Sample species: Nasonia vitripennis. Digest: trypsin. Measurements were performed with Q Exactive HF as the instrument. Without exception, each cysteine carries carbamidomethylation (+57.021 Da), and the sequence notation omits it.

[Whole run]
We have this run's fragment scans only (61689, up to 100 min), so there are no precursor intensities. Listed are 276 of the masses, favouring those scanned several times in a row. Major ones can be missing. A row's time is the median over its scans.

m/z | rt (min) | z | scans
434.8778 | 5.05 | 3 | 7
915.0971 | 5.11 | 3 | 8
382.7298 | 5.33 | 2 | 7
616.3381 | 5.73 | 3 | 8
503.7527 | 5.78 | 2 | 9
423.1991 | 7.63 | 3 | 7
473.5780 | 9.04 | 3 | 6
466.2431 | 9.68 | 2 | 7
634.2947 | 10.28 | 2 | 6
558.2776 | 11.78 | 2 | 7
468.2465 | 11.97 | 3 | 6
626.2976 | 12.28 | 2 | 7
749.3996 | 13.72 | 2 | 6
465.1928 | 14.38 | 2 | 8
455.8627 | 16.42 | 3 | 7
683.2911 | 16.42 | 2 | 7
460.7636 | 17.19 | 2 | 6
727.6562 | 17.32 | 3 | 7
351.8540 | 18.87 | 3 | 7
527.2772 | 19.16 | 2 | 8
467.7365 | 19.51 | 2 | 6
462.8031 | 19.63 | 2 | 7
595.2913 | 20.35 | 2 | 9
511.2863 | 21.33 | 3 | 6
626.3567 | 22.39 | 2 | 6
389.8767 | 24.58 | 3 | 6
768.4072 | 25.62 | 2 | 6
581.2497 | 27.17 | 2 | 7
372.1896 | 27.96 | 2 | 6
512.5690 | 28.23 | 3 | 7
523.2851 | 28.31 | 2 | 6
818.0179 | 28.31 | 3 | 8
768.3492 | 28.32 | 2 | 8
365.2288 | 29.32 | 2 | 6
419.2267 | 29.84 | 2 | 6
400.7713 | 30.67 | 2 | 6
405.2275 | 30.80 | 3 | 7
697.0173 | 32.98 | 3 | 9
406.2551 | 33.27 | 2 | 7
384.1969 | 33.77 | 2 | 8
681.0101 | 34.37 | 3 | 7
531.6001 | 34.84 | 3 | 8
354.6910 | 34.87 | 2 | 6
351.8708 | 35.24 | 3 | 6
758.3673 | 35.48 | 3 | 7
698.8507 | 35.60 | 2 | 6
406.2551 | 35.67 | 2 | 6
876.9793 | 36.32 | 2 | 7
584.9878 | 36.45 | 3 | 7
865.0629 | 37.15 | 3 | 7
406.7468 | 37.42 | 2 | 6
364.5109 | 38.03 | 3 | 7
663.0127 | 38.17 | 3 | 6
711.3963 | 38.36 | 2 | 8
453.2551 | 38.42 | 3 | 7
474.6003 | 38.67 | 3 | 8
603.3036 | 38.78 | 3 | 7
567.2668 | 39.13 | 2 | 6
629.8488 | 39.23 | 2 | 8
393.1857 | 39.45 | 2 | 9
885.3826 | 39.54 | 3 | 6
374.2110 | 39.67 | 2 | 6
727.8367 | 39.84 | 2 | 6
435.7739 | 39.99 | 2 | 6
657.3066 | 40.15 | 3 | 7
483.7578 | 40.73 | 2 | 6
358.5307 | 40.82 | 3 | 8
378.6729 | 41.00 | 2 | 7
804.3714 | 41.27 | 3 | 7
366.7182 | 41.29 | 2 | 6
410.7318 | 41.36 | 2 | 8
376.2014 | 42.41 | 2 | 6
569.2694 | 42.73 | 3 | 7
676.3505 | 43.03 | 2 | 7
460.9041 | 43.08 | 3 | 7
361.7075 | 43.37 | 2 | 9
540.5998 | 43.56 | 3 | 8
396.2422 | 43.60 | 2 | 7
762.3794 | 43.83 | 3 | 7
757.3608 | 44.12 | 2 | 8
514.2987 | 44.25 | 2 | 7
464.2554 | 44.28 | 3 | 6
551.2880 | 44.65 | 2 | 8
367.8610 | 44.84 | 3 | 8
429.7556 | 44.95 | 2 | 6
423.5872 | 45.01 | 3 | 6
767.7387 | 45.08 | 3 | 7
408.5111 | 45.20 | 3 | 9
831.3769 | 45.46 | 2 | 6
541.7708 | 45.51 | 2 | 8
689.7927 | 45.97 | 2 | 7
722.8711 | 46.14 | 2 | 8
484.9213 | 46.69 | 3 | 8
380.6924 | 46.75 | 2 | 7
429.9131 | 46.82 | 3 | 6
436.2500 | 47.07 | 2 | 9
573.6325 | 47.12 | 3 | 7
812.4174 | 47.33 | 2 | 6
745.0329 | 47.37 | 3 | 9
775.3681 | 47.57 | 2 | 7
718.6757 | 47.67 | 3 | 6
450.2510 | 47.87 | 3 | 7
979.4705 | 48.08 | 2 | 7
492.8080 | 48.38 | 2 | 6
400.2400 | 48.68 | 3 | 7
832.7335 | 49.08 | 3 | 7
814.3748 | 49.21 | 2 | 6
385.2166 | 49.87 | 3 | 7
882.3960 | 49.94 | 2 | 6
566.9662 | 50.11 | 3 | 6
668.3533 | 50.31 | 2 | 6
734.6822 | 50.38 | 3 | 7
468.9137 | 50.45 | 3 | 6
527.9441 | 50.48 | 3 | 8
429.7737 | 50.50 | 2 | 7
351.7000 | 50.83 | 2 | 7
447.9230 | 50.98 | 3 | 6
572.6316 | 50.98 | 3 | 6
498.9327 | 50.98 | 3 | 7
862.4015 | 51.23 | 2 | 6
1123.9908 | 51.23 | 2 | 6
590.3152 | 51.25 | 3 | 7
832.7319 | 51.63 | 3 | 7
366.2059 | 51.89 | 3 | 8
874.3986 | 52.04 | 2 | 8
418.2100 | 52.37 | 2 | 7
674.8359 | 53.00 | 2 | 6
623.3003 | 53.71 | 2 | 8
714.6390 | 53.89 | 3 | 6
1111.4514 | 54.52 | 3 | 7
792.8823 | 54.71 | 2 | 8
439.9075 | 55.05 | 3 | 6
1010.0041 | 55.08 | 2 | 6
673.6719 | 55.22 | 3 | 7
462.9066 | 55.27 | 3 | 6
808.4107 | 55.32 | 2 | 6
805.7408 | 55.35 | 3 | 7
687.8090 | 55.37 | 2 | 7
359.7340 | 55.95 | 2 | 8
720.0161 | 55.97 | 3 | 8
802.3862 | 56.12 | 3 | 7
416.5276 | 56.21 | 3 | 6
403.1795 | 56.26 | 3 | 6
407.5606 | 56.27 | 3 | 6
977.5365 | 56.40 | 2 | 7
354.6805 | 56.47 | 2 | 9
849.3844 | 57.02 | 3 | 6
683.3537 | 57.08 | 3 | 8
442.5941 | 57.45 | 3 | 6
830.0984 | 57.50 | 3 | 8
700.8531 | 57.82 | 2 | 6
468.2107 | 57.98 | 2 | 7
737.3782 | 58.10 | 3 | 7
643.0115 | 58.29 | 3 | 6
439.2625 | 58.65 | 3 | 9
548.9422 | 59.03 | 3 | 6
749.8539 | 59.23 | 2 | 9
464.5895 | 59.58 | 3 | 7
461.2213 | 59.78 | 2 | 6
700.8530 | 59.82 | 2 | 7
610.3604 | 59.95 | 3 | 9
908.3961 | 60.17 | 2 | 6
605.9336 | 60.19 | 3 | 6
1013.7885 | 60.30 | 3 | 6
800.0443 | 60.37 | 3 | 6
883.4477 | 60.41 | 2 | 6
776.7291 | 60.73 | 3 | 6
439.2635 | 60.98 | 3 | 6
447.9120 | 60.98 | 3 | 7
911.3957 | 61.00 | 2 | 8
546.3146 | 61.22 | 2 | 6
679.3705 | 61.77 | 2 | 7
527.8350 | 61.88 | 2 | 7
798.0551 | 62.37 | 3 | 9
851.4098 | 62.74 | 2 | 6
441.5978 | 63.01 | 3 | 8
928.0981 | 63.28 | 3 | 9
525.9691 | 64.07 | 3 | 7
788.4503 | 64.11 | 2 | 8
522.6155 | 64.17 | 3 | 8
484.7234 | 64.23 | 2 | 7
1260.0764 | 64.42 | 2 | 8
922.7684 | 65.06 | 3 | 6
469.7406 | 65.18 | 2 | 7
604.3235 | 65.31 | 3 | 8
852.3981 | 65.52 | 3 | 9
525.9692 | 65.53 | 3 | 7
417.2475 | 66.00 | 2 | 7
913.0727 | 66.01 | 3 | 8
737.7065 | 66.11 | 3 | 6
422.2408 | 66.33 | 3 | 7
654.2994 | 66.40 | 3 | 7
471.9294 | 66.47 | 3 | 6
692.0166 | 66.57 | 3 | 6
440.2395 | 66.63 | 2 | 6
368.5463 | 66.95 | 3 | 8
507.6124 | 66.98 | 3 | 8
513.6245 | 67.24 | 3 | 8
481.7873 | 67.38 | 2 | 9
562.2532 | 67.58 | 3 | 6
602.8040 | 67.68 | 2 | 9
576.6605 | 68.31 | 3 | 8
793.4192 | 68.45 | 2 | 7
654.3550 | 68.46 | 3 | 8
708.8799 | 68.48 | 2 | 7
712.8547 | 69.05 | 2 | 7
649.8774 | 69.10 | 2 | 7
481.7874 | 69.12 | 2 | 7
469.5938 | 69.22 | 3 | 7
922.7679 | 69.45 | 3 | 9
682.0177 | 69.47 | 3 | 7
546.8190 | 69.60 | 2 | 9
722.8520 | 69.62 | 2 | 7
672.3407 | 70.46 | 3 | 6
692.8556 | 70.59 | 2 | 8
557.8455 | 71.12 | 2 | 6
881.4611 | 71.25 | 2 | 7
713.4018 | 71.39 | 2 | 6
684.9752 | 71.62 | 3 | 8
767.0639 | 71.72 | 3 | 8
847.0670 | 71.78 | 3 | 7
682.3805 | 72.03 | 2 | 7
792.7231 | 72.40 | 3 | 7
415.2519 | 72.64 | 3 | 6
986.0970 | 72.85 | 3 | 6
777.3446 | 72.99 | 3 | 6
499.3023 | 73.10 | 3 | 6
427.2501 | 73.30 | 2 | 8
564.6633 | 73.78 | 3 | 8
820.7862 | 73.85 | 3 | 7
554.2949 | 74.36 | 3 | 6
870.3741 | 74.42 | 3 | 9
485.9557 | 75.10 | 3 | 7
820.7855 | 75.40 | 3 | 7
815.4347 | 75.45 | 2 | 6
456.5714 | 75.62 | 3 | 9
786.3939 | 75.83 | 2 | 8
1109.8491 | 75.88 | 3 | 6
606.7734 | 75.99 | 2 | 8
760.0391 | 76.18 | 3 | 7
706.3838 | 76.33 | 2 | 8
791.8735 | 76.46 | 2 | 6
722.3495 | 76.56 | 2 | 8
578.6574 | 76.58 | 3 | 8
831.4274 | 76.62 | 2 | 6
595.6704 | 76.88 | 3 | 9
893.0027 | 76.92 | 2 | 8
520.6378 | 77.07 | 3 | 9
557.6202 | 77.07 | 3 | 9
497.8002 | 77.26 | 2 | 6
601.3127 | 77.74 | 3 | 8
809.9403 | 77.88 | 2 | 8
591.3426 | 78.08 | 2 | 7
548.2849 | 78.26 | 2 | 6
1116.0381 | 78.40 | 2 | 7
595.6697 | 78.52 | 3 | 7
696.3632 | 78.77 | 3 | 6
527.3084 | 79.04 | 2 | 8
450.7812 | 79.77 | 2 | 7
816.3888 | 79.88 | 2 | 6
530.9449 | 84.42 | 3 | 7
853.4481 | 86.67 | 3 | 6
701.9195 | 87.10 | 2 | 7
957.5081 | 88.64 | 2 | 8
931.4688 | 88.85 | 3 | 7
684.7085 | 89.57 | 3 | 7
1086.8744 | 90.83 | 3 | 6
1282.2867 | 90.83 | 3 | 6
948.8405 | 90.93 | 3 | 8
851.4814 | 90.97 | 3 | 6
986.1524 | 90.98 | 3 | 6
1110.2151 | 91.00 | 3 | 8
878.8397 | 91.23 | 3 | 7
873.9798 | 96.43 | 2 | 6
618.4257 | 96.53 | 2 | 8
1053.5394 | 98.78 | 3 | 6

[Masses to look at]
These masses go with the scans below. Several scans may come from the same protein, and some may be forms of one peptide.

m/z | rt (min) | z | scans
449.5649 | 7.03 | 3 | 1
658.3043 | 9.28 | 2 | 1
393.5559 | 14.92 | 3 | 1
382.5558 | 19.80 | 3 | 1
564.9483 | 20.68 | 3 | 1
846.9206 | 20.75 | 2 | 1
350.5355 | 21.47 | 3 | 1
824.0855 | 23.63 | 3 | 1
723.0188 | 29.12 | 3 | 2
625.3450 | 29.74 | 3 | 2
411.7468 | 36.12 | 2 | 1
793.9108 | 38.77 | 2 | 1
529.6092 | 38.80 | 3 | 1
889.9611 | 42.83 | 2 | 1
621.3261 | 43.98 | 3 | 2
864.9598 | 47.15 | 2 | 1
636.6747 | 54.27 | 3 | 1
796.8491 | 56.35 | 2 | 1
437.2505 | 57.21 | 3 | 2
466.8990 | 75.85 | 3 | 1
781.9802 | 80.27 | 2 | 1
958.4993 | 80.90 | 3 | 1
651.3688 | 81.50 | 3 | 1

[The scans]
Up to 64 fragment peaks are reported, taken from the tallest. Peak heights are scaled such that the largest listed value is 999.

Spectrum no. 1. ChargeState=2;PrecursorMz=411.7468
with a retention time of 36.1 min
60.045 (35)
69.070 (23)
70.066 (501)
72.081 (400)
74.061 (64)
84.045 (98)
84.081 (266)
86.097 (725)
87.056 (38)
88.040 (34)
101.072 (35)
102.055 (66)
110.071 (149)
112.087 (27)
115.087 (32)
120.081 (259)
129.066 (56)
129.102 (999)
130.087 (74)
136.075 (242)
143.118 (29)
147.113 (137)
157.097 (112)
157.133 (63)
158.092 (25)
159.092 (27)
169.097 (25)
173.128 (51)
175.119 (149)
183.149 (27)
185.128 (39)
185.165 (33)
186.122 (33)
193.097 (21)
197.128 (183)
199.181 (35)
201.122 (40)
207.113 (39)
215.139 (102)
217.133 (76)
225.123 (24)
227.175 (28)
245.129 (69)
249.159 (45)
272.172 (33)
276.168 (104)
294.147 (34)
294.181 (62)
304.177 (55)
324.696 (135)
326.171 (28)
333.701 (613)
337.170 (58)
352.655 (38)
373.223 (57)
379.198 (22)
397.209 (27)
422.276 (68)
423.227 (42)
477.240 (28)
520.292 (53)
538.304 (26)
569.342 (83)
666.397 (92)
Assignments: 70.066 [immonium P], 72.081 [immonium V], 84.081 [immonium K-NH3], 120.081 [immonium F], 129.102 [a2], 130.087 [y1-NH3], 147.113 [y1], 157.097 [b2], 197.128 [internal-VP], 217.133 [internal-PF-CO], 245.129 [internal-PF], 276.168 [y2-H2O], 294.181 [y2], 333.701 [y5^2+], 373.223 [internal-PFK], 422.276 [y3], 520.292 [internal-PFKF], 569.342 [y4], 666.397 [y5]
Rank 1: GVPFKFK
Estimated probability: 98%
Source protein: peptidylprolyl isomerase (100119136, A0A7M7HDK8)

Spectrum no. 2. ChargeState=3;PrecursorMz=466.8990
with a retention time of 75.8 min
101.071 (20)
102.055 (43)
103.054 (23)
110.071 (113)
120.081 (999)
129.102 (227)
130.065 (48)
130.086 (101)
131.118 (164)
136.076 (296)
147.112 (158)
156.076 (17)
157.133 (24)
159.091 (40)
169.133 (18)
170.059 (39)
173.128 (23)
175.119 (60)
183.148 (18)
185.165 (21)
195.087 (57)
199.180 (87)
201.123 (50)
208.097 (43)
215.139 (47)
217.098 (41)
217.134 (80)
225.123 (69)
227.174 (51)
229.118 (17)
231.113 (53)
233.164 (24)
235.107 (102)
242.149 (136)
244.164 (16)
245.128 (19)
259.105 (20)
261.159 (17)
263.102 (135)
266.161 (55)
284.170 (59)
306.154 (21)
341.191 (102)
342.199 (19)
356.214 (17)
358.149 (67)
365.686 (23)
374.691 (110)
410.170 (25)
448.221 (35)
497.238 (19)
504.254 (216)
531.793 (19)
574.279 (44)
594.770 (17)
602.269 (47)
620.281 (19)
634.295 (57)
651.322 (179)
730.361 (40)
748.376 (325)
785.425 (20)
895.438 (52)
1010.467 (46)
Assignments: 101.071 [immonium Q], 110.071 [immonium H], 120.081 [immonium F], 129.102 [y1-H2O], 130.086 [y1-NH3], 136.076 [immonium Y], 147.112 [y1], 195.087 [internal-GH], 217.134 [internal-FP-CO], 225.123 [b2-NH3], 235.107 [internal-FD-CO], 242.149 [b2], 245.128 [internal-FP], 263.102 [internal-FD], 266.161 [y2-H2O], 284.170 [y2], 341.191 [y3], 358.149 [internal-YGH], 374.691 [y6^2+], 410.170 [internal-FDF], 448.221 [y7^2+], 504.254 [b4], 602.269 [internal-PFYGH], 634.295 [b5-NH3], 651.322 [b5], 730.361 [b6-H2O], 748.376 [b6], 895.438 [b7], 1010.467 [y8]
Rank 1: LQFDFPFYGHK
Estimated probability: 99%
Source protein: Plexin domain-containing protein 2 (A0A7M7J190)

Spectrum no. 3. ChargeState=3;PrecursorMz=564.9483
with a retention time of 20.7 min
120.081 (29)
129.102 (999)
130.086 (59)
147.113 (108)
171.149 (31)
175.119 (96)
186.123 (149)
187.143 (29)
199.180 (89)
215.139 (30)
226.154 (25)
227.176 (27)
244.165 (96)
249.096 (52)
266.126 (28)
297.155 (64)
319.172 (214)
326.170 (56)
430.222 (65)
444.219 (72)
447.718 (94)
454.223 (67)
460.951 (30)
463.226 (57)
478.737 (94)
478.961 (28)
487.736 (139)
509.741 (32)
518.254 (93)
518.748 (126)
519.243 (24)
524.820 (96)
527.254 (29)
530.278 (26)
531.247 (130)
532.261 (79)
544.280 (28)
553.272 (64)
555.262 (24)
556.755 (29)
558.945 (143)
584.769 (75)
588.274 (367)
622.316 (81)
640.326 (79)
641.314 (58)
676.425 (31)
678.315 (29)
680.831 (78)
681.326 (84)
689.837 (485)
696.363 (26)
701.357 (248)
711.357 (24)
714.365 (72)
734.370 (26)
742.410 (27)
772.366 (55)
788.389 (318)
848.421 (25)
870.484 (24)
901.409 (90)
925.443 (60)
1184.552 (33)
Assignments: 175.119 [y1], 186.123 [internal-GK], 226.154 [internal-KP], 266.126 [y5^2+], 297.155 [b3-H2O], 319.172 [y3], 326.170 [internal-PLD], 444.219 [b8-H2O^2+], 454.223 [y9-H2O^2+], 463.226 [y9^2+], 487.736 [b9-H2O^2+], 518.254 [y10-H2O^2+], 518.748 [y10-NH3^2+], 527.254 [y10^2+], 531.247 [y5], 544.280 [b10-H2O^2+], 558.945 [parent-H2O^3+], 584.769 [y11^2+], 588.274 [y6], 622.316 [b6-H2O], 640.326 [b6], 641.314 [y12^2+], 678.315 [internal-PLDQHS], 680.831 [y13-H2O^2+], 681.326 [y13-NH3^2+], 689.837 [y13^2+], 701.357 [y7], 788.389 [y8], 925.443 [y9]
Rank 1: EGKPLDQHSLGPDGSR
Estimated probability: 99%
Source protein: Moesin/ezrin/radixin homolog 1 (A0A7M7LKP3)

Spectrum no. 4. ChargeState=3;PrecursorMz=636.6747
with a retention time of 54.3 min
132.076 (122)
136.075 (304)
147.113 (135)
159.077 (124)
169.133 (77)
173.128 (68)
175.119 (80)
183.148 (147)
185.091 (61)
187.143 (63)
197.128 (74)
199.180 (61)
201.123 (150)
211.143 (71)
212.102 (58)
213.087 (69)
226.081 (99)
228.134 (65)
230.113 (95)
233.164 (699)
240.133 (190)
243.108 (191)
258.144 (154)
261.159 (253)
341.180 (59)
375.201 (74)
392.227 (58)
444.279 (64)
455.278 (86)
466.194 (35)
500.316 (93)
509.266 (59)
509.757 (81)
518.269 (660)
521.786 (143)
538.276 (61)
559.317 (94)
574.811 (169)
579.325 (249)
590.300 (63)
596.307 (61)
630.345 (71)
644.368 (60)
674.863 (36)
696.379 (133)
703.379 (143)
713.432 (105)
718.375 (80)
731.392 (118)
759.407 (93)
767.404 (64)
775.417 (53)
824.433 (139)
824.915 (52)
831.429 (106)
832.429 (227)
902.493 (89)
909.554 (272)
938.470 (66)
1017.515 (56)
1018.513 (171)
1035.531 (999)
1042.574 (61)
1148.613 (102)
Assignments: 147.113 [y1], 173.128 [internal-SL-CO], 183.148 [internal-LP-CO], 201.123 [internal-SL], 211.143 [internal-LP], 212.102 [internal-PN], 228.134 [internal-LN], 233.164 [a2], 240.133 [internal-GSL-H2O], 243.108 [internal-NQ], 258.144 [internal-GSL], 261.159 [b2], 375.201 [b3], 509.757 [y10-NH3^2+], 518.269 [y10^2+], 559.317 [y5], 574.811 [y11^2+], 590.300 [internal-PNGAHL], 674.863 [y13^2+], 696.379 [y6], 703.379 [y14^2+], 767.404 [y7], 824.433 [y8], 938.470 [y9], 1018.513 [y10-NH3], 1035.531 [y10], 1148.613 [y11]
Rank 1: FLNQGSLLPNGAHLQNGK
Estimated probability: 99%
Source protein: Moesin/ezrin/radixin homolog 1 (A0A7M7LKP3)

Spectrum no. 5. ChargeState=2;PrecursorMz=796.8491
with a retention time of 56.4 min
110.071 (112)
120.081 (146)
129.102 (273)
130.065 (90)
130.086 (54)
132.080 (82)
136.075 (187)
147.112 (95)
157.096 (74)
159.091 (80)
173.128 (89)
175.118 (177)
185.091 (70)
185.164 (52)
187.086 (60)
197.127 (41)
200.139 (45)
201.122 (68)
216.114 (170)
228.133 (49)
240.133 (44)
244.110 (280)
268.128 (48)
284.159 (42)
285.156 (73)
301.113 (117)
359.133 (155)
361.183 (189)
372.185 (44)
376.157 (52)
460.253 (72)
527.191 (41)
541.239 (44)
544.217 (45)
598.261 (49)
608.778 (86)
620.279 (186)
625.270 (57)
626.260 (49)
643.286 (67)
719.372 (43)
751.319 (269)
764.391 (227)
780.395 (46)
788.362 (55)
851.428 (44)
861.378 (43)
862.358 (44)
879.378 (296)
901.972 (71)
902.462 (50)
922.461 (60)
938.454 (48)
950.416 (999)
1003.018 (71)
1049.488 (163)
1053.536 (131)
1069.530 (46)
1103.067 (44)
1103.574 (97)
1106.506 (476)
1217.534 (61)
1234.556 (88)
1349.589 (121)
Assignments: 129.102 [internal-GV-CO], 157.096 [internal-GV], 159.091 [immonium W], 175.118 [y1], 216.114 [a2], 228.133 [internal-GVA], 244.110 [b2], 285.156 [internal-QGV], 301.113 [internal-DQG], 359.133 [b3], 361.183 [y3], 460.253 [y4], 527.191 [b5-NH3], 544.217 [b5], 608.778 [y11-H2O^2+], 620.279 [y5], 625.270 [b6-H2O], 626.260 [b6-NH3], 643.286 [b6], 751.319 [y6], 861.378 [y7-H2O], 862.358 [y7-NH3], 879.378 [y7], 950.416 [y8], 1049.488 [y9], 1106.506 [y10], 1217.534 [y11-NH3], 1234.556 [y11], 1349.589 [y12]
Rank 1: GWDQGVAQMCVGER
Estimated probability: 99%
Source protein: peptidylprolyl isomerase (100119136, A0A7M7HDK8)

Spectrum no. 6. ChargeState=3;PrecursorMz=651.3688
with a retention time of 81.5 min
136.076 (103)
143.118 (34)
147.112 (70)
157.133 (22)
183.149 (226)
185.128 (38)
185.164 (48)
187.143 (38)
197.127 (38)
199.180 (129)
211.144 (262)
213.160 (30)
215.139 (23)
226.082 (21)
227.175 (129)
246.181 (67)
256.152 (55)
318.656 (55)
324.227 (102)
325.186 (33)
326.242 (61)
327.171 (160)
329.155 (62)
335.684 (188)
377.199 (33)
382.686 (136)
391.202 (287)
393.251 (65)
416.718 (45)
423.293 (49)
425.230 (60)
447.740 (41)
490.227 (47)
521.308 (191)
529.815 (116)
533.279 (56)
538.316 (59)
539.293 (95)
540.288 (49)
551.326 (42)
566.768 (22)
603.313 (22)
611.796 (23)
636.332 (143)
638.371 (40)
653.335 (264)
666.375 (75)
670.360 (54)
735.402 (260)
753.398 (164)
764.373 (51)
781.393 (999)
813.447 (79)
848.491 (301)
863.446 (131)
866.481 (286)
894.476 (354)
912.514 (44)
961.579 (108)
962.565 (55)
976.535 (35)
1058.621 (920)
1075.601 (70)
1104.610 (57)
Assignments: 147.112 [y1], 183.149 [internal-PL-CO], 185.164 [internal-IV-CO], 197.127 [y3^2+], 199.180 [internal-LI-CO], 211.144 [internal-PL], 213.160 [internal-IV], 227.175 [internal-LI], 246.181 [y2], 318.656 [b6-NH3^2+], 324.227 [internal-IPL], 325.186 [internal-PLN], 326.242 [internal-LIV], 327.171 [b6^2+], 329.155 [b3], 382.686 [b7-NH3^2+], 391.202 [b7^2+], 393.251 [y3], 423.293 [internal-PLIV], 447.740 [b8^2+], 521.308 [y5], 529.815 [y10^2+], 539.293 [b5], 636.332 [y6], 653.335 [b6], 735.402 [y7], 753.398 [a7], 764.373 [b7-NH3], 781.393 [b7], 848.491 [y8], 866.481 [a8], 894.476 [b8], 961.579 [y9], 1058.621 [y10], 1104.610 [b10]
Rank 1: DGRPLNQIPLIVDGAFVK
Estimated probability: 99%
Source protein: Moesin/ezrin/radixin homolog 1 (A0A7M7LKP3)

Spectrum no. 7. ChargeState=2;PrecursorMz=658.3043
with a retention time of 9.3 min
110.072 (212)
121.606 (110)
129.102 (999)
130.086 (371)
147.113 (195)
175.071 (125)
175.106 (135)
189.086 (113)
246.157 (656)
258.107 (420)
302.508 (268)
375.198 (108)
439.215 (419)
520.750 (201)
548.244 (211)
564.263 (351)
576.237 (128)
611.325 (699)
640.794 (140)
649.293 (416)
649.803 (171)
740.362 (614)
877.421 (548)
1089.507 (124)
Assignments: 110.072 [immonium H], 189.086 [b2], 246.157 [y2], 258.107 [b3-H2O], 375.198 [y3], 439.215 [y7^2+], 520.750 [y8^2+], 548.244 [a5], 564.263 [y9^2+], 576.237 [b5], 611.325 [y5], 649.293 [parent-H2O^2+], 740.362 [y6], 877.421 [y7]
Rank 1: STSYHEHVEAR
Estimated probability: 99%
Source protein: Plexin domain-containing protein 2 (A0A7M7J190)

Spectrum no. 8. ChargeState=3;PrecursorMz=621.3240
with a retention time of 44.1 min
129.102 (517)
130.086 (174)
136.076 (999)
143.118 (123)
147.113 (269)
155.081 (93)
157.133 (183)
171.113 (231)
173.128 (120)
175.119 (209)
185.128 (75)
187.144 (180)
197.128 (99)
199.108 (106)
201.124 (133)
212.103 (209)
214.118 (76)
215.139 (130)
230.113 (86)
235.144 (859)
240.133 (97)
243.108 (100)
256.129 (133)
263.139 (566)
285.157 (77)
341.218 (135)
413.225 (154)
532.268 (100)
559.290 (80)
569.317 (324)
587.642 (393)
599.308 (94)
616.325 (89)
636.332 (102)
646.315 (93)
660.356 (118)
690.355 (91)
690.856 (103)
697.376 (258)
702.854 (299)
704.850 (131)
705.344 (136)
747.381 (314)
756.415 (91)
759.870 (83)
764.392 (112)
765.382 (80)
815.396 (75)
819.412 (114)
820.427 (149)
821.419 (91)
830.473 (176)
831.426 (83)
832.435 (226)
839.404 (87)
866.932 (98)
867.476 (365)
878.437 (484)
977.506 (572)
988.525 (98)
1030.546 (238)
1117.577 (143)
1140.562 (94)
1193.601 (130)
Assignments: 129.102 [y1-H2O], 130.086 [y1-NH3], 136.076 [immonium Y], 147.113 [y1], 171.113 [a2], 199.108 [b2], 256.129 [b3], 532.268 [y4], 559.290 [y10^2+], 587.642 [y16^3+], 646.315 [b6], 660.356 [y5], 690.355 [y12^2+], 690.856 [y12^2+ M+1], 747.381 [y13^2+], 756.415 [y6-NH3], 830.473 [y7], 832.435 [y15^2+], 988.525 [y9], 1117.577 [y10]
Rank 1: TPGINYVESAGLKEQQK
Estimated probability: 99%
Source protein: Moesin/ezrin/radixin homolog 1 (A0A7M7LKP3)
Likely interfering peptide: VYVNQDQFVK, 2+, precursor 620.32. Ions: 263.139 [b2], 636.332 [y5], 764.392 [y6], 878.437 [y7], 977.506 [y8], 1140.562 [y9]

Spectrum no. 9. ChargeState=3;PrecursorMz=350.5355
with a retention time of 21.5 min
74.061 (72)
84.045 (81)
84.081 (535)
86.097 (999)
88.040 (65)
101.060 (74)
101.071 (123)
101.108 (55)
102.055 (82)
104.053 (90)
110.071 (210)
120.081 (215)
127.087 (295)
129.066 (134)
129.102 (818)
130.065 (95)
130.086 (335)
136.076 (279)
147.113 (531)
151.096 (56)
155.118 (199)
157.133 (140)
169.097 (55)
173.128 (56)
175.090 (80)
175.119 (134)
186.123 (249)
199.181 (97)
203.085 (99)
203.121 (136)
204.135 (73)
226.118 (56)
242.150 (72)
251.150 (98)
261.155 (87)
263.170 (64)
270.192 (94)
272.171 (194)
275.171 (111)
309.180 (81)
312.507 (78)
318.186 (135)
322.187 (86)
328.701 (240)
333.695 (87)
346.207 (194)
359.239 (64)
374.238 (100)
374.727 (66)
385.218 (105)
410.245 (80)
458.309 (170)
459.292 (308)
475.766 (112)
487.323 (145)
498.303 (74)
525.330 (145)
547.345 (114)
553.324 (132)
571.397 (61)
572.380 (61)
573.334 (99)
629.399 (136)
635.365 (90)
Assignments: 74.061 [y1^2+], 84.081 [immonium K-NH3], 86.097 [immonium L/I], 101.108 [immonium K], 104.053 [immonium M], 110.071 [immonium H], 129.102 [y1-H2O], 130.086 [y1-NH3], 147.113 [y1], 203.121 [a2], 309.180 [y5-H2O^2+], 318.186 [y5^2+], 322.187 [internal-ALH], 374.727 [y6^2+], 385.218 [y3], 410.245 [y7^2+], 475.766 [y8^2+], 498.303 [y4], 635.365 [y5]
Rank 1: VMALHITHK
Estimated probability: 99%
Source protein: Moesin/ezrin/radixin homolog 1 (A0A7M7LKP3)
Likely interfering peptide: AGIIAGAK, 2+, precursor 350.72. Ions: 129.066 [b2], 242.150 [b3], 275.171 [y3], 346.207 [y4], 459.292 [y5], 572.380 [y6], 629.399 [y7]

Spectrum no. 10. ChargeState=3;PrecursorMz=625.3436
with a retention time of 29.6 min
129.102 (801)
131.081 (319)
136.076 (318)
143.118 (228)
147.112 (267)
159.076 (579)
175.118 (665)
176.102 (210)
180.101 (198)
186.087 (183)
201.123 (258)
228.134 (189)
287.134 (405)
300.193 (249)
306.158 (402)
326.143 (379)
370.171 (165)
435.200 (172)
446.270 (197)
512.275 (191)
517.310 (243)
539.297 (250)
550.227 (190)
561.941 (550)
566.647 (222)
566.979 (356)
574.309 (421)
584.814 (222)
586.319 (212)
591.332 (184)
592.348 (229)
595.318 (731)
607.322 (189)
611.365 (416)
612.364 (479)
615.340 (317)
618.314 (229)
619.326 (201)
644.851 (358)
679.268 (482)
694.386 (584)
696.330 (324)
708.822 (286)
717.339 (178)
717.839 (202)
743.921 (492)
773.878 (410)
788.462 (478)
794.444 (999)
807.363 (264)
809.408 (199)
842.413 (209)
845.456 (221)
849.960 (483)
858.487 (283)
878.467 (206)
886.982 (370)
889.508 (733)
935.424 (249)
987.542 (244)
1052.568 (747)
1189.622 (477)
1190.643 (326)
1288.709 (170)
Assignments: 129.102 [y1-H2O], 131.081 [a2], 136.076 [immonium Y], 147.112 [y1], 159.076 [b2], 186.087 [internal-GQ], 201.123 [internal-TV], 287.134 [b3], 300.193 [internal-TVV], 370.171 [b4-H2O], 446.270 [y4], 517.310 [y5], 586.319 [b6], 595.318 [y11^2+], 644.851 [y12^2+], 694.386 [y13^2+], 743.921 [y14^2+], 788.462 [y8], 794.444 [y15^2+], 849.960 [y16-NH3^2+], 878.467 [y17-NH3^2+], 886.982 [y17^2+], 889.508 [y9], 1052.568 [y10], 1189.622 [y11], 1288.709 [y12]
Rank 1: TGQTVVVHYTGTLANGKK
Estimated probability: 99%
Source protein: peptidylprolyl isomerase (100119136, A0A7M7HDK8)
Likely interfering peptide: STHLQELQQKEDEMR, 3+, precursor 624.64. Ions: 175.118 [y1], 306.158 [y2], 326.143 [b3], 435.200 [y3], 550.227 [y4], 679.268 [y5], 696.330 [b6], 807.363 [y6], 809.408 [b7], 935.424 [y7]

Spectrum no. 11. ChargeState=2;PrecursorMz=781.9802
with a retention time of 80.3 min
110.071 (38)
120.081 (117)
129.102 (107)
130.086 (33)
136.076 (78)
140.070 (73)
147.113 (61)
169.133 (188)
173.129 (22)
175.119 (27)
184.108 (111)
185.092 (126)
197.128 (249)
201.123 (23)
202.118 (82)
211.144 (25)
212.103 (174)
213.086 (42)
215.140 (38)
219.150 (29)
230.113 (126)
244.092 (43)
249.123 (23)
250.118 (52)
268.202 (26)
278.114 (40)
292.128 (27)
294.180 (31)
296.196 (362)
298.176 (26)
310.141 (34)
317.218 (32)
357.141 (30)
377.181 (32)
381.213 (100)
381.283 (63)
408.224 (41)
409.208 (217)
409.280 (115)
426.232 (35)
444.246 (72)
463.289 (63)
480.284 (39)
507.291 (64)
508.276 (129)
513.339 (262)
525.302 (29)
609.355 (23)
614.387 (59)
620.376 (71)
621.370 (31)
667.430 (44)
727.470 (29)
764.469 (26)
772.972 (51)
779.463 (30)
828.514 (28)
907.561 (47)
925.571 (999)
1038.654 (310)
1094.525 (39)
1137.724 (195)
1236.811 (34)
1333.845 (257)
Assignments: 129.102 [y1-H2O], 130.086 [y1-NH3], 147.113 [y1], 169.133 [internal-PV-CO], 197.128 [internal-PV], 202.118 [a2], 211.144 [internal-LP], 212.103 [b2-H2O], 213.086 [b2-NH3], 215.140 [internal-TL], 230.113 [b2], 296.196 [internal-PVV], 298.176 [internal-TPV], 310.141 [b3-NH3], 317.218 [y3], 408.224 [b4-H2O], 409.208 [b4-NH3], 409.280 [internal-PVVL], 426.232 [b4], 463.289 [y9^2+], 507.291 [b5-H2O], 508.276 [b5-NH3], 513.339 [y5], 525.302 [b5], 614.387 [y6], 620.376 [b6-H2O], 667.430 [y13^2+], 727.470 [y7], 772.972 [parent-H2O^2+], 828.514 [y8], 907.561 [y9-H2O], 925.571 [y9], 1038.654 [y10], 1137.724 [y11], 1333.845 [y13]
Rank 1: QTPVVLPTLTPVGLK
Estimated probability: 99%
Source protein: Moesin/ezrin/radixin homolog 1 (A0A7M7LKP3)

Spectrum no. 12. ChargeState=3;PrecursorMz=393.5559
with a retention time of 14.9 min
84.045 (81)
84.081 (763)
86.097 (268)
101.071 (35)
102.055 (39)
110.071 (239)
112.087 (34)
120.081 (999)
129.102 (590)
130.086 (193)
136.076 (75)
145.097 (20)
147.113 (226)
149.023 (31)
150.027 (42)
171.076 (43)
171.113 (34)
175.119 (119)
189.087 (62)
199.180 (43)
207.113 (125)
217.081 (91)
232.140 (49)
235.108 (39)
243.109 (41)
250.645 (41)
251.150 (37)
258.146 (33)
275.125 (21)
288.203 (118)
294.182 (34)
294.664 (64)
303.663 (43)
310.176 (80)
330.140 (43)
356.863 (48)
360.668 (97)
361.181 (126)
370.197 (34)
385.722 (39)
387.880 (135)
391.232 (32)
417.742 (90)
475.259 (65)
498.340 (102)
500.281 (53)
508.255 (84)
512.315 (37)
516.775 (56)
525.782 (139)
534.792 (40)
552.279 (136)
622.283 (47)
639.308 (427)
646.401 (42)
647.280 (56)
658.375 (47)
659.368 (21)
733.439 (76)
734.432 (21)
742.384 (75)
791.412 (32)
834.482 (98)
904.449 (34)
Assignments: 84.081 [immonium K-NH3], 112.087 [immonium R-NH3], 120.081 [immonium F], 129.102 [y1-H2O], 130.086 [y1-NH3], 147.113 [y1], 294.182 [y2], 387.880 [parent-NH3^3+], 391.232 [y3], 417.742 [y7^2+], 475.259 [y8^2+], 508.255 [b9-NH3^2+], 516.775 [b9^2+], 525.782 [y9^2+], 646.401 [y5], 733.439 [y6], 834.482 [y7]
Rank 1: KTDTSVRPFK
Estimated probability: 99%
Source protein: Epoxide hydrolase (100119048, A0A7M7G3T1)

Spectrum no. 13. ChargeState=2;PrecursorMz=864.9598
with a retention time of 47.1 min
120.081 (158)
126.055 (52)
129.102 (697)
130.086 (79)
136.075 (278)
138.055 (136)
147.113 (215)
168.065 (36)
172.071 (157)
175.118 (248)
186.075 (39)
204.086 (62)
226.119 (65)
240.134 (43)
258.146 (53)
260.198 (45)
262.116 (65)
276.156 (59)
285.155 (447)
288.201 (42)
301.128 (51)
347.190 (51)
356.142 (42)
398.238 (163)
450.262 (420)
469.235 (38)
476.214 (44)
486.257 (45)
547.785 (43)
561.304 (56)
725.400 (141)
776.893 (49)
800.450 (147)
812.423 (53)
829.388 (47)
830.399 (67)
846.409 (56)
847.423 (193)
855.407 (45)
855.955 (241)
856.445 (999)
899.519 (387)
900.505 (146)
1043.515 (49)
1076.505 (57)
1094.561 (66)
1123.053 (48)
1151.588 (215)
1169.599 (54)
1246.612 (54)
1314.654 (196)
Assignments: 136.075 [immonium Y], 172.071 [b2], 175.118 [y1], 285.155 [b3], 398.238 [b4], 450.262 [y7^2+], 547.785 [y9-NH3^2+], 561.304 [b5], 830.399 [b8], 855.955 [parent-H2O^2+], 856.445 [parent-NH3^2+], 899.519 [y7], 1094.561 [y9-NH3], 1151.588 [y10-NH3], 1314.654 [y11-NH3]
Rank 1: NGILYGPDNQVLNRR
Estimated probability: 90%
Source protein: Moesin/ezrin/radixin homolog 1 (A0A7M7LKP3)

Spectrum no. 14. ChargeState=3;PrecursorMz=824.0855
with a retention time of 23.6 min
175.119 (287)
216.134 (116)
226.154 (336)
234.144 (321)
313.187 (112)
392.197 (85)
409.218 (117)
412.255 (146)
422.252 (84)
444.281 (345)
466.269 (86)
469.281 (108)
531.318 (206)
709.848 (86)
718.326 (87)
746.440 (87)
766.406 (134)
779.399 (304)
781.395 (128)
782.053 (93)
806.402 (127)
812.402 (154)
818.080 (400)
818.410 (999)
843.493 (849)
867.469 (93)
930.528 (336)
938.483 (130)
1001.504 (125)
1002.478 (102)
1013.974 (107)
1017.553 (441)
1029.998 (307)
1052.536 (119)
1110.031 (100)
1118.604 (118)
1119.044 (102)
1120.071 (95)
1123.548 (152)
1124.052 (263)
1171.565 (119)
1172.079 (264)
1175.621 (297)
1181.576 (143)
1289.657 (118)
Assignments: 216.134 [y2-H2O], 226.154 [b2], 234.144 [y2], 313.187 [b3], 412.255 [b4], 422.252 [y8^2+], 444.281 [y4], 469.281 [b5], 531.318 [y5], 709.848 [y14^2+], 746.440 [y7], 766.406 [b8], 818.080 [parent-H2O^3+], 818.410 [parent-NH3^3+], 843.493 [y8], 867.469 [b9], 930.528 [y9], 938.483 [b10], 1001.504 [y20^2+], 1013.974 [b21^2+], 1017.553 [y10], 1029.998 [y21^2+], 1052.536 [b11], 1110.031 [b23-H2O^2+], 1118.604 [y11], 1119.044 [b23^2+], 1171.565 [y24^2+], 1175.621 [y12], 1181.576 [b12], 1289.657 [y13]
Rank 1: KPSVGPAETANENGTSSPSKSPLSK
Estimated probability: 99%
Source protein: Moesin/ezrin/radixin homolog 1 (A0A7M7LKP3)

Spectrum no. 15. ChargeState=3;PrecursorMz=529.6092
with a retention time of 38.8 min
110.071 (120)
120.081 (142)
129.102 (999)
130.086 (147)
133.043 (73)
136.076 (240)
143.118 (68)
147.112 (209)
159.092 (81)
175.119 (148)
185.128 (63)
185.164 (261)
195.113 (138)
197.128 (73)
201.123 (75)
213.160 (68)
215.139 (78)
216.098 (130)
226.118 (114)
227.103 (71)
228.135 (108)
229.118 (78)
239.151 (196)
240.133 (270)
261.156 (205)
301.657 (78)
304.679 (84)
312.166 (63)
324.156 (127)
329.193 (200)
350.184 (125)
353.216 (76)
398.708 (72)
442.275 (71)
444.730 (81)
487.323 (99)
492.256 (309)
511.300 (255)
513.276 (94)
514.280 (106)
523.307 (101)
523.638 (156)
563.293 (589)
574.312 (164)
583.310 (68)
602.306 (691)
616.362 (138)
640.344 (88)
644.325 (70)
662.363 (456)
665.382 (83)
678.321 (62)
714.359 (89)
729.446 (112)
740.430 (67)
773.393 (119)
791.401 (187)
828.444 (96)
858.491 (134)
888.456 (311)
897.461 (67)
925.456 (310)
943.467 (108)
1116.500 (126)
Assignments: 133.043 [immonium C(cam)], 136.076 [immonium Y], 175.119 [y1], 301.657 [b5^2+], 312.166 [y3-NH3], 324.156 [internal-PPE], 329.193 [y3], 350.184 [b6^2+], 398.708 [b7^2+], 442.275 [b4], 444.730 [y8^2+], 492.256 [y4], 563.293 [y5], 574.312 [a5], 602.306 [b5], 662.363 [y6], 773.393 [y7-H2O], 791.401 [y7], 888.456 [y8], 897.461 [a8], 925.456 [b8]
Rank 1: ARLTCPPEVAYGPR
Estimated probability: 99%
Source protein: peptidylprolyl isomerase (100119136, A0A7M7HDK8)

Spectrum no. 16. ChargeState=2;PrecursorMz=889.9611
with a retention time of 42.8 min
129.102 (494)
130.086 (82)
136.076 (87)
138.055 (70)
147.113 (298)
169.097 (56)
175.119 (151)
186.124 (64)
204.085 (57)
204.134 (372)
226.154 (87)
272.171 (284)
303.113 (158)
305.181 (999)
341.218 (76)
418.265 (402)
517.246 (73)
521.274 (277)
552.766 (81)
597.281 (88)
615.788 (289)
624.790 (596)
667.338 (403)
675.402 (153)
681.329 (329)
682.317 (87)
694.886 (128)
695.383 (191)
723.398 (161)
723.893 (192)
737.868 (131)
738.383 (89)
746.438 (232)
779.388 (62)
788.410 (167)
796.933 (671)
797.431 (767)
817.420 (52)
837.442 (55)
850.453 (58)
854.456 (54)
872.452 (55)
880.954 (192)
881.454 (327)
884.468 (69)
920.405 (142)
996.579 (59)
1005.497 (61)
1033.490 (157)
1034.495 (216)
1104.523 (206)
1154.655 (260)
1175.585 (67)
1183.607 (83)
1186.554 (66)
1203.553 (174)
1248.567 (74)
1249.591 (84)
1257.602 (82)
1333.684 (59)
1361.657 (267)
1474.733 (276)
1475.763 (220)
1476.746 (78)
Assignments: 129.102 [y1-H2O], 130.086 [y1-NH3], 147.113 [y1], 186.124 [y2-H2O], 204.134 [y2], 305.181 [y3], 418.265 [y4], 517.246 [b10^2+], 552.766 [b11^2+], 615.788 [b13-H2O^2+], 624.790 [b13^2+], 675.402 [y7], 681.329 [b14^2+], 694.886 [y14^2+], 695.383 [y14^2+ M+1], 723.398 [y15^2+], 737.868 [b15^2+], 746.438 [y8], 779.388 [b16-H2O^2+], 788.410 [b16^2+], 796.933 [y16^2+], 797.431 [y16^2+ M+1], 854.456 [y17^2+], 880.954 [parent-H2O^2+], 881.454 [parent-NH3^2+], 920.405 [b9], 996.579 [y10], 1033.490 [b10], 1104.523 [b11], 1154.655 [y12], 1248.567 [b13], 1361.657 [b14], 1474.733 [b15]
Rank 1: ADFGPHGTHIASGIITGK
Estimated probability: 99%
Source protein: Moesin/ezrin/radixin homolog 1 (A0A7M7LKP3)

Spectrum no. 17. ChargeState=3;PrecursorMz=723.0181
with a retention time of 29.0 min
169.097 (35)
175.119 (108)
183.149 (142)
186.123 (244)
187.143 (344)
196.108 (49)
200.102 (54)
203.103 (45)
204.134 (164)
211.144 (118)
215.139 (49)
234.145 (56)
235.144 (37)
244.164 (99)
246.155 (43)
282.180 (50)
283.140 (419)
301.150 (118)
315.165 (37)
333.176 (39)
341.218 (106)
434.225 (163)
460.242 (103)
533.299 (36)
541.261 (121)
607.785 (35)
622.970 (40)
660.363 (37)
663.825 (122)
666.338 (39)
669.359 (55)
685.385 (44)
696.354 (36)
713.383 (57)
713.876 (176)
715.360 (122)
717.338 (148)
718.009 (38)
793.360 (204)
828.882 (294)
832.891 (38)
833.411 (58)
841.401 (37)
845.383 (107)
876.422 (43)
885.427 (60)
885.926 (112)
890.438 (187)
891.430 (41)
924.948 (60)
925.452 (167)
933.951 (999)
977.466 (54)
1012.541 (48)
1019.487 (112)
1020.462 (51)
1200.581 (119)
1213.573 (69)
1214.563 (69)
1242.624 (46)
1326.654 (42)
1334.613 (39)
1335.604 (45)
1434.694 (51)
Assignments: 183.149 [internal-PL-CO], 186.123 [y2-H2O], 204.134 [y2], 211.144 [internal-PL], 282.180 [internal-PLA], 283.140 [b3-H2O], 301.150 [b3], 315.165 [y3-H2O], 333.176 [y3], 434.225 [y4], 533.299 [y5], 541.261 [internal-PLASGD], 622.970 [y18^3+], 663.825 [y12^2+], 669.359 [b7], 696.354 [y6], 717.338 [parent-NH3^3+], 793.360 [y15^2+], 828.882 [y16^2+], 833.411 [y7], 841.401 [b9], 876.422 [y17-H2O^2+], 885.427 [y17^2+], 885.926 [y17^2+ M+1], 890.438 [y8], 924.948 [y18-H2O^2+], 925.452 [y18-NH3^2+], 933.951 [y18^2+], 1019.487 [y9], 1213.573 [y11], 1326.654 [y12], 1334.613 [b14]
Rank 1: DGKPLASGDLGHEGHYVTEGK
Estimated probability: 99%
Source protein: Moesin/ezrin/radixin homolog 1 (A0A7M7LKP3)

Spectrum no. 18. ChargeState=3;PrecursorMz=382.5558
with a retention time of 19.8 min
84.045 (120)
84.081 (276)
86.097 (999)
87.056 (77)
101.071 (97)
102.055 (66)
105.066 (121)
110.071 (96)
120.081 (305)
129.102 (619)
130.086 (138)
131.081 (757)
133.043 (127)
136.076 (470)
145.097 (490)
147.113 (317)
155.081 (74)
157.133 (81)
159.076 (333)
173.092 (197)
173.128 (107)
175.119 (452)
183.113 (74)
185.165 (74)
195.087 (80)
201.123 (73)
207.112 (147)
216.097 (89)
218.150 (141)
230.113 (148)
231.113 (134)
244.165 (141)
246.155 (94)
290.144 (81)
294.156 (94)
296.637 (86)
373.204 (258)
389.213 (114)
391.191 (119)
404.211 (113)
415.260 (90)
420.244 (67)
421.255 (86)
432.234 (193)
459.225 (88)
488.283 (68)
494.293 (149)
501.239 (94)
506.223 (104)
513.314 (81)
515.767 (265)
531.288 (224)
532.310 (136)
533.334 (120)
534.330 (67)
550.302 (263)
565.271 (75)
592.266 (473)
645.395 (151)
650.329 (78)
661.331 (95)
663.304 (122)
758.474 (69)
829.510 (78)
Assignments: 84.045 [immonium E-H2O], 84.081 [immonium K-NH3], 86.097 [immonium L/I], 102.055 [immonium E], 129.102 [y1-H2O], 130.086 [y1-NH3], 131.081 [a2], 147.113 [y1], 159.076 [b2], 201.123 [y2-NH3], 218.150 [y2], 230.113 [internal-ASA], 404.211 [y4], 415.260 [y8^2+], 494.293 [y10^2+], 532.310 [y5], 645.395 [y6], 758.474 [y7], 829.510 [y8]
Rank 1: SASAALIKGEAK
Estimated probability: 99%
Source protein: Moesin/ezrin/radixin homolog 1 (A0A7M7LKP3)

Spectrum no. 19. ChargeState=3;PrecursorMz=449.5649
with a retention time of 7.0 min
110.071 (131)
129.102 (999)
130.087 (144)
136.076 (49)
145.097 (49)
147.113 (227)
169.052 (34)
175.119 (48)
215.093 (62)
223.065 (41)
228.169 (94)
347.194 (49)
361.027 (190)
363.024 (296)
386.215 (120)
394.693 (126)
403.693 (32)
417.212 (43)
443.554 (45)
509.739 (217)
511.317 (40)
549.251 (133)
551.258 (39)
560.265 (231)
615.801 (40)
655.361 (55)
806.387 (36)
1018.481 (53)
Assignments: 129.102 [y1-H2O], 130.087 [y1-NH3], 147.113 [y1], 228.169 [b2], 347.194 [y3], 394.693 [y7-H2O^2+], 403.693 [y7^2+], 443.554 [parent-H2O^3+], 509.739 [y9^2+], 549.251 [y5], 551.258 [y10-H2O^2+], 560.265 [y10^2+], 615.801 [y11-NH3^2+], 806.387 [y7], 1018.481 [y9]
Rank 1: VKTPDEKSDAEK
Estimated probability: 99%
Source protein: Moesin/ezrin/radixin homolog 1 (A0A7M7LKP3)

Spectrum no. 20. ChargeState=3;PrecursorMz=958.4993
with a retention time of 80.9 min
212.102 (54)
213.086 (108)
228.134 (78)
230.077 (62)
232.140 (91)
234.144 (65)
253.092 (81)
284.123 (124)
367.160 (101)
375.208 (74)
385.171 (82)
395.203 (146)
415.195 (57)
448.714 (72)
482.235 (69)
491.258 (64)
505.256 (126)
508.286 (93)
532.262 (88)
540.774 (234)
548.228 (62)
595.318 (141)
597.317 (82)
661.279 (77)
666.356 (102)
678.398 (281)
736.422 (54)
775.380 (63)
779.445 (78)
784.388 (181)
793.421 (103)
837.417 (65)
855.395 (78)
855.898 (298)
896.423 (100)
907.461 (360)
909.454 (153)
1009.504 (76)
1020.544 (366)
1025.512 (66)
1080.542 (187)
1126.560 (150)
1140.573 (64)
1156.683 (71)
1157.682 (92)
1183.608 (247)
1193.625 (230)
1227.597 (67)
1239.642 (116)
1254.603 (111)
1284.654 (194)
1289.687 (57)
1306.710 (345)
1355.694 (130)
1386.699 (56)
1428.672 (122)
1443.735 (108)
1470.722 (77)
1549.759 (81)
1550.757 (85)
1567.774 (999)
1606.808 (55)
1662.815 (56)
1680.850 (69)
Assignments: 213.086 [internal-PD], 228.134 [internal-IN], 230.077 [b2], 232.140 [y2], 284.123 [internal-PDA], 385.171 [internal-PDAT], 395.203 [y3], 415.195 [b4], 448.714 [b8^2+], 482.235 [internal-PQQQ], 491.258 [y4-NH3], 505.256 [b9^2+], 508.286 [y4], 532.262 [b10-NH3^2+], 540.774 [b10^2+], 595.318 [internal-PQQQI], 597.317 [b11^2+], 666.356 [internal-PQQQIA], 678.398 [y6], 775.380 [y14-H2O^2+], 784.388 [y14^2+], 793.421 [y7], 896.423 [b8], 907.461 [y8], 1009.504 [b9], 1020.544 [y9], 1080.542 [b10], 1183.608 [y10], 1193.625 [b11], 1284.654 [y11], 1289.687 [b12-NH3], 1306.710 [b12], 1355.694 [y12], 1470.722 [y13], 1549.759 [y14-H2O], 1550.757 [y14-NH3], 1567.774 [y14], 1680.850 [y15]
Rank 1: NDGKPQQQIALLPDATYINDGLIYGR
Estimated probability: 99%
Source protein: Moesin/ezrin/radixin homolog 1 (A0A7M7LKP3)
Likely interfering peptide: VPNYGFITFEDTTVVSK, 2+, precursor 958.99. Ions: 234.144 [y2], 1025.512 [y9], 1126.560 [y10], 1239.642 [y11], 1443.735 [y13]

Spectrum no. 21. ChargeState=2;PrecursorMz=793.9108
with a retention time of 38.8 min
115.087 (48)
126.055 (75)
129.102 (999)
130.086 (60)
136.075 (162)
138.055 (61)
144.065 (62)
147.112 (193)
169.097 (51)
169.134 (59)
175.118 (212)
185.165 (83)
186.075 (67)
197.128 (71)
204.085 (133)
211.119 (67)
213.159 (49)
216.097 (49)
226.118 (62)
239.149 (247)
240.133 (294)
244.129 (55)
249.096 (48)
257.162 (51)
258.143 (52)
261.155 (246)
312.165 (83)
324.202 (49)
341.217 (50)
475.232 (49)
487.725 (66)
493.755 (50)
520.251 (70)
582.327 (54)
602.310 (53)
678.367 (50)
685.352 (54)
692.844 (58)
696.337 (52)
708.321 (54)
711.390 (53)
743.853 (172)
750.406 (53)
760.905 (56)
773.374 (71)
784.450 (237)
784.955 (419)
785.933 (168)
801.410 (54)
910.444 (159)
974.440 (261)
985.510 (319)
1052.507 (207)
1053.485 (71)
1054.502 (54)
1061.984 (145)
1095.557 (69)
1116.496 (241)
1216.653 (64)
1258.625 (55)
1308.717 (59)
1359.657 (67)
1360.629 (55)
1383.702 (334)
Assignments: 136.075 [immonium Y], 175.118 [y1], 211.119 [b2-NH3], 312.165 [y3-NH3], 324.202 [b3-NH3], 475.232 [y4-NH3], 602.310 [b5], 985.510 [y9], 1095.557 [b10], 1258.625 [b11], 1359.657 [y12]
Rank 1: ARLTCPPEVAYGPR
Estimated probability: 90%
Source protein: peptidylprolyl isomerase (100119136, A0A7M7HDK8)

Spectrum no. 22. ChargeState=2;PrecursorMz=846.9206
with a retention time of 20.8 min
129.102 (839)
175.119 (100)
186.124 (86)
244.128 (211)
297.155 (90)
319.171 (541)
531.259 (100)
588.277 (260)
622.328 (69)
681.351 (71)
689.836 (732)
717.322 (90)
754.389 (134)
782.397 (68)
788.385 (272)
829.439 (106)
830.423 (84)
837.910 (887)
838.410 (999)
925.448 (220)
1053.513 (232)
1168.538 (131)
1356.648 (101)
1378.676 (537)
Same neutral mass as scan 3, at another charge and at about the same time. The peaks in common include that scan's y1, y3, y5, y6, y8, y9 and y13^2+.
Assignments: 175.119 [y1], 186.124 [internal-GK], 297.155 [b3-H2O], 319.171 [y3], 531.259 [y5], 588.277 [y6], 622.328 [b6-H2O], 689.836 [y13^2+], 782.397 [y15^2+], 788.385 [y8], 837.910 [parent-H2O^2+], 838.410 [parent-NH3^2+], 925.448 [y9], 1053.513 [y10], 1168.538 [y11], 1356.648 [b13-H2O], 1378.676 [y13]
Rank 1: EGKPLDQHSLGPDGSR
Estimated probability: 99%
Source protein: Moesin/ezrin/radixin homolog 1 (A0A7M7LKP3)

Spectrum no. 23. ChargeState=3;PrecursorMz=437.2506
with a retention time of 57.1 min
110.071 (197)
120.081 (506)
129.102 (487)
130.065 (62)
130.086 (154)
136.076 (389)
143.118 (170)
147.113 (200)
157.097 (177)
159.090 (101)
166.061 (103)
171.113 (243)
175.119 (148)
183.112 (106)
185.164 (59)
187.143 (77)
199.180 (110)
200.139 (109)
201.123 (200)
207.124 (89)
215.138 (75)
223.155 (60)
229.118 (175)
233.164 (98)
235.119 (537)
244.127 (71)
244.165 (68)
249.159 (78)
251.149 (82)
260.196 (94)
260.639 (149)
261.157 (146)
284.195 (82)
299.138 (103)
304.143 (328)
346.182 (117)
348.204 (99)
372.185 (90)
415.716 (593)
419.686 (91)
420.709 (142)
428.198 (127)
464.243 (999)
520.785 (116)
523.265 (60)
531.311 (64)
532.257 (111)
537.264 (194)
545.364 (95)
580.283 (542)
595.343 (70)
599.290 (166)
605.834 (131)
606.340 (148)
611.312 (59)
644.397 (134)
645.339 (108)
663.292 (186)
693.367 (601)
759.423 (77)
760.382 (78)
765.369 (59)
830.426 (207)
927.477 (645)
Assignments: 110.071 [immonium H], 120.081 [immonium F], 129.102 [a2], 143.118 [internal-GI-CO], 157.097 [b2], 171.113 [internal-GI], 175.119 [y1], 207.124 [internal-PH-CO], 223.155 [internal-HL-CO], 235.119 [internal-PH], 251.149 [internal-HL], 284.195 [internal-GIL], 348.204 [internal-LPH], 372.185 [internal-LGSN], 415.716 [y7^2+], 464.243 [y8^2+], 520.785 [y9^2+], 523.265 [y4], 580.283 [y5], 605.834 [y11^2+], 606.340 [y11^2+ M+1], 693.367 [y6], 830.426 [y7], 927.477 [y8]
Rank 1: VGILPHLGSNFR
Estimated probability: 99%
Source protein: Moesin/ezrin/radixin homolog 1 (A0A7M7LKP3)

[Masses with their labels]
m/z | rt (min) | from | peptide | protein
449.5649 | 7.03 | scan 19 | VKTPDEKSDAEK | Moesin/ezrin/radixin homolog 1 (A0A7M7LKP3)
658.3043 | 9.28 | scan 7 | STSYHEHVEAR | Plexin domain-containing protein 2 (A0A7M7J190)
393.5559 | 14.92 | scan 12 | KTDTSVRPFK | Epoxide hydrolase (A0A7M7G3T1)
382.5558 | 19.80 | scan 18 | SASAALIKGEAK | Moesin/ezrin/radixin homolog 1 (A0A7M7LKP3)
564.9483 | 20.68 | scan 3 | EGKPLDQHSLGPDGSR | Moesin/ezrin/radixin homolog 1 (A0A7M7LKP3)
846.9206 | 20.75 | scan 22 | EGKPLDQHSLGPDGSR | Moesin/ezrin/radixin homolog 1 (A0A7M7LKP3)
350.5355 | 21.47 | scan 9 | VMALHITHK | Moesin/ezrin/radixin homolog 1 (A0A7M7LKP3)
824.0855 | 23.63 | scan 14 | KPSVGPAETANENGTSSPSKSPLSK | Moesin/ezrin/radixin homolog 1 (A0A7M7LKP3)
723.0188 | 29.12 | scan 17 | DGKPLASGDLGHEGHYVTEGK | Moesin/ezrin/radixin homolog 1 (A0A7M7LKP3)
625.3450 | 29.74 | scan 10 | TGQTVVVHYTGTLANGKK | peptidylprolyl isomerase (A0A7M7HDK8)
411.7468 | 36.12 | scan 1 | GVPFKFK | peptidylprolyl isomerase (A0A7M7HDK8)
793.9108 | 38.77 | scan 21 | ARLTCPPEVAYGPR | peptidylprolyl isomerase (A0A7M7HDK8)
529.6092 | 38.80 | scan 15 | ARLTCPPEVAYGPR | peptidylprolyl isomerase (A0A7M7HDK8)
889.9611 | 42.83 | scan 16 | ADFGPHGTHIASGIITGK | Moesin/ezrin/radixin homolog 1 (A0A7M7LKP3)
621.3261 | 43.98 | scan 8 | TPGINYVESAGLKEQQK | Moesin/ezrin/radixin homolog 1 (A0A7M7LKP3)
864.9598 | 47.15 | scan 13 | NGILYGPDNQVLNRR | Moesin/ezrin/radixin homolog 1 (A0A7M7LKP3)
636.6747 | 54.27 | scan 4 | FLNQGSLLPNGAHLQNGK | Moesin/ezrin/radixin homolog 1 (A0A7M7LKP3)
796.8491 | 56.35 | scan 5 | GWDQGVAQMCVGER | peptidylprolyl isomerase (A0A7M7HDK8)
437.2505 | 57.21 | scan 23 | VGILPHLGSNFR | Moesin/ezrin/radixin homolog 1 (A0A7M7LKP3)
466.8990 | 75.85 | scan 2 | LQFDFPFYGHK | Plexin domain-containing protein 2 (A0A7M7J190)
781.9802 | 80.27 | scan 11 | QTPVVLPTLTPVGLK | Moesin/ezrin/radixin homolog 1 (A0A7M7LKP3)
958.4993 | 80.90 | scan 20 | NDGKPQQQIALLPDATYINDGLIYGR | Moesin/ezrin/radixin homolog 1 (A0A7M7LKP3)
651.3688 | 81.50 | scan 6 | DGRPLNQIPLIVDGAFVK | Moesin/ezrin/radixin homolog 1 (A0A7M7LKP3)

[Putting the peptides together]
- Scans 1, 5, 10, 15 and 21: 4 peptides of peptidylprolyl isomerase (100119136, A0A7M7HDK8). These scans cover residues 19-36, 44-50 and 59-86 of its 108 residues.
- Scans 2 and 7: 2 peptides of Plexin domain-containing protein 2 (A0A7M7J190). These scans cover residues 318-328 and 540-550 of its 649 residues.
- Scans 3, 4, 6, 8, 9, 11, 13, 14, 16, 17, 18, 19, 20, 22 and 23: 14 peptides of Moesin/ezrin/radixin homolog 1 (A0A7M7LKP3). These scans cover residues 6-30, 191-199, 322-333, 581-592, 680-711, 750-761, 803-818, 835-852, 871-885, 952-998, 1031-1048 and 1078-1095 of its 1996 residues.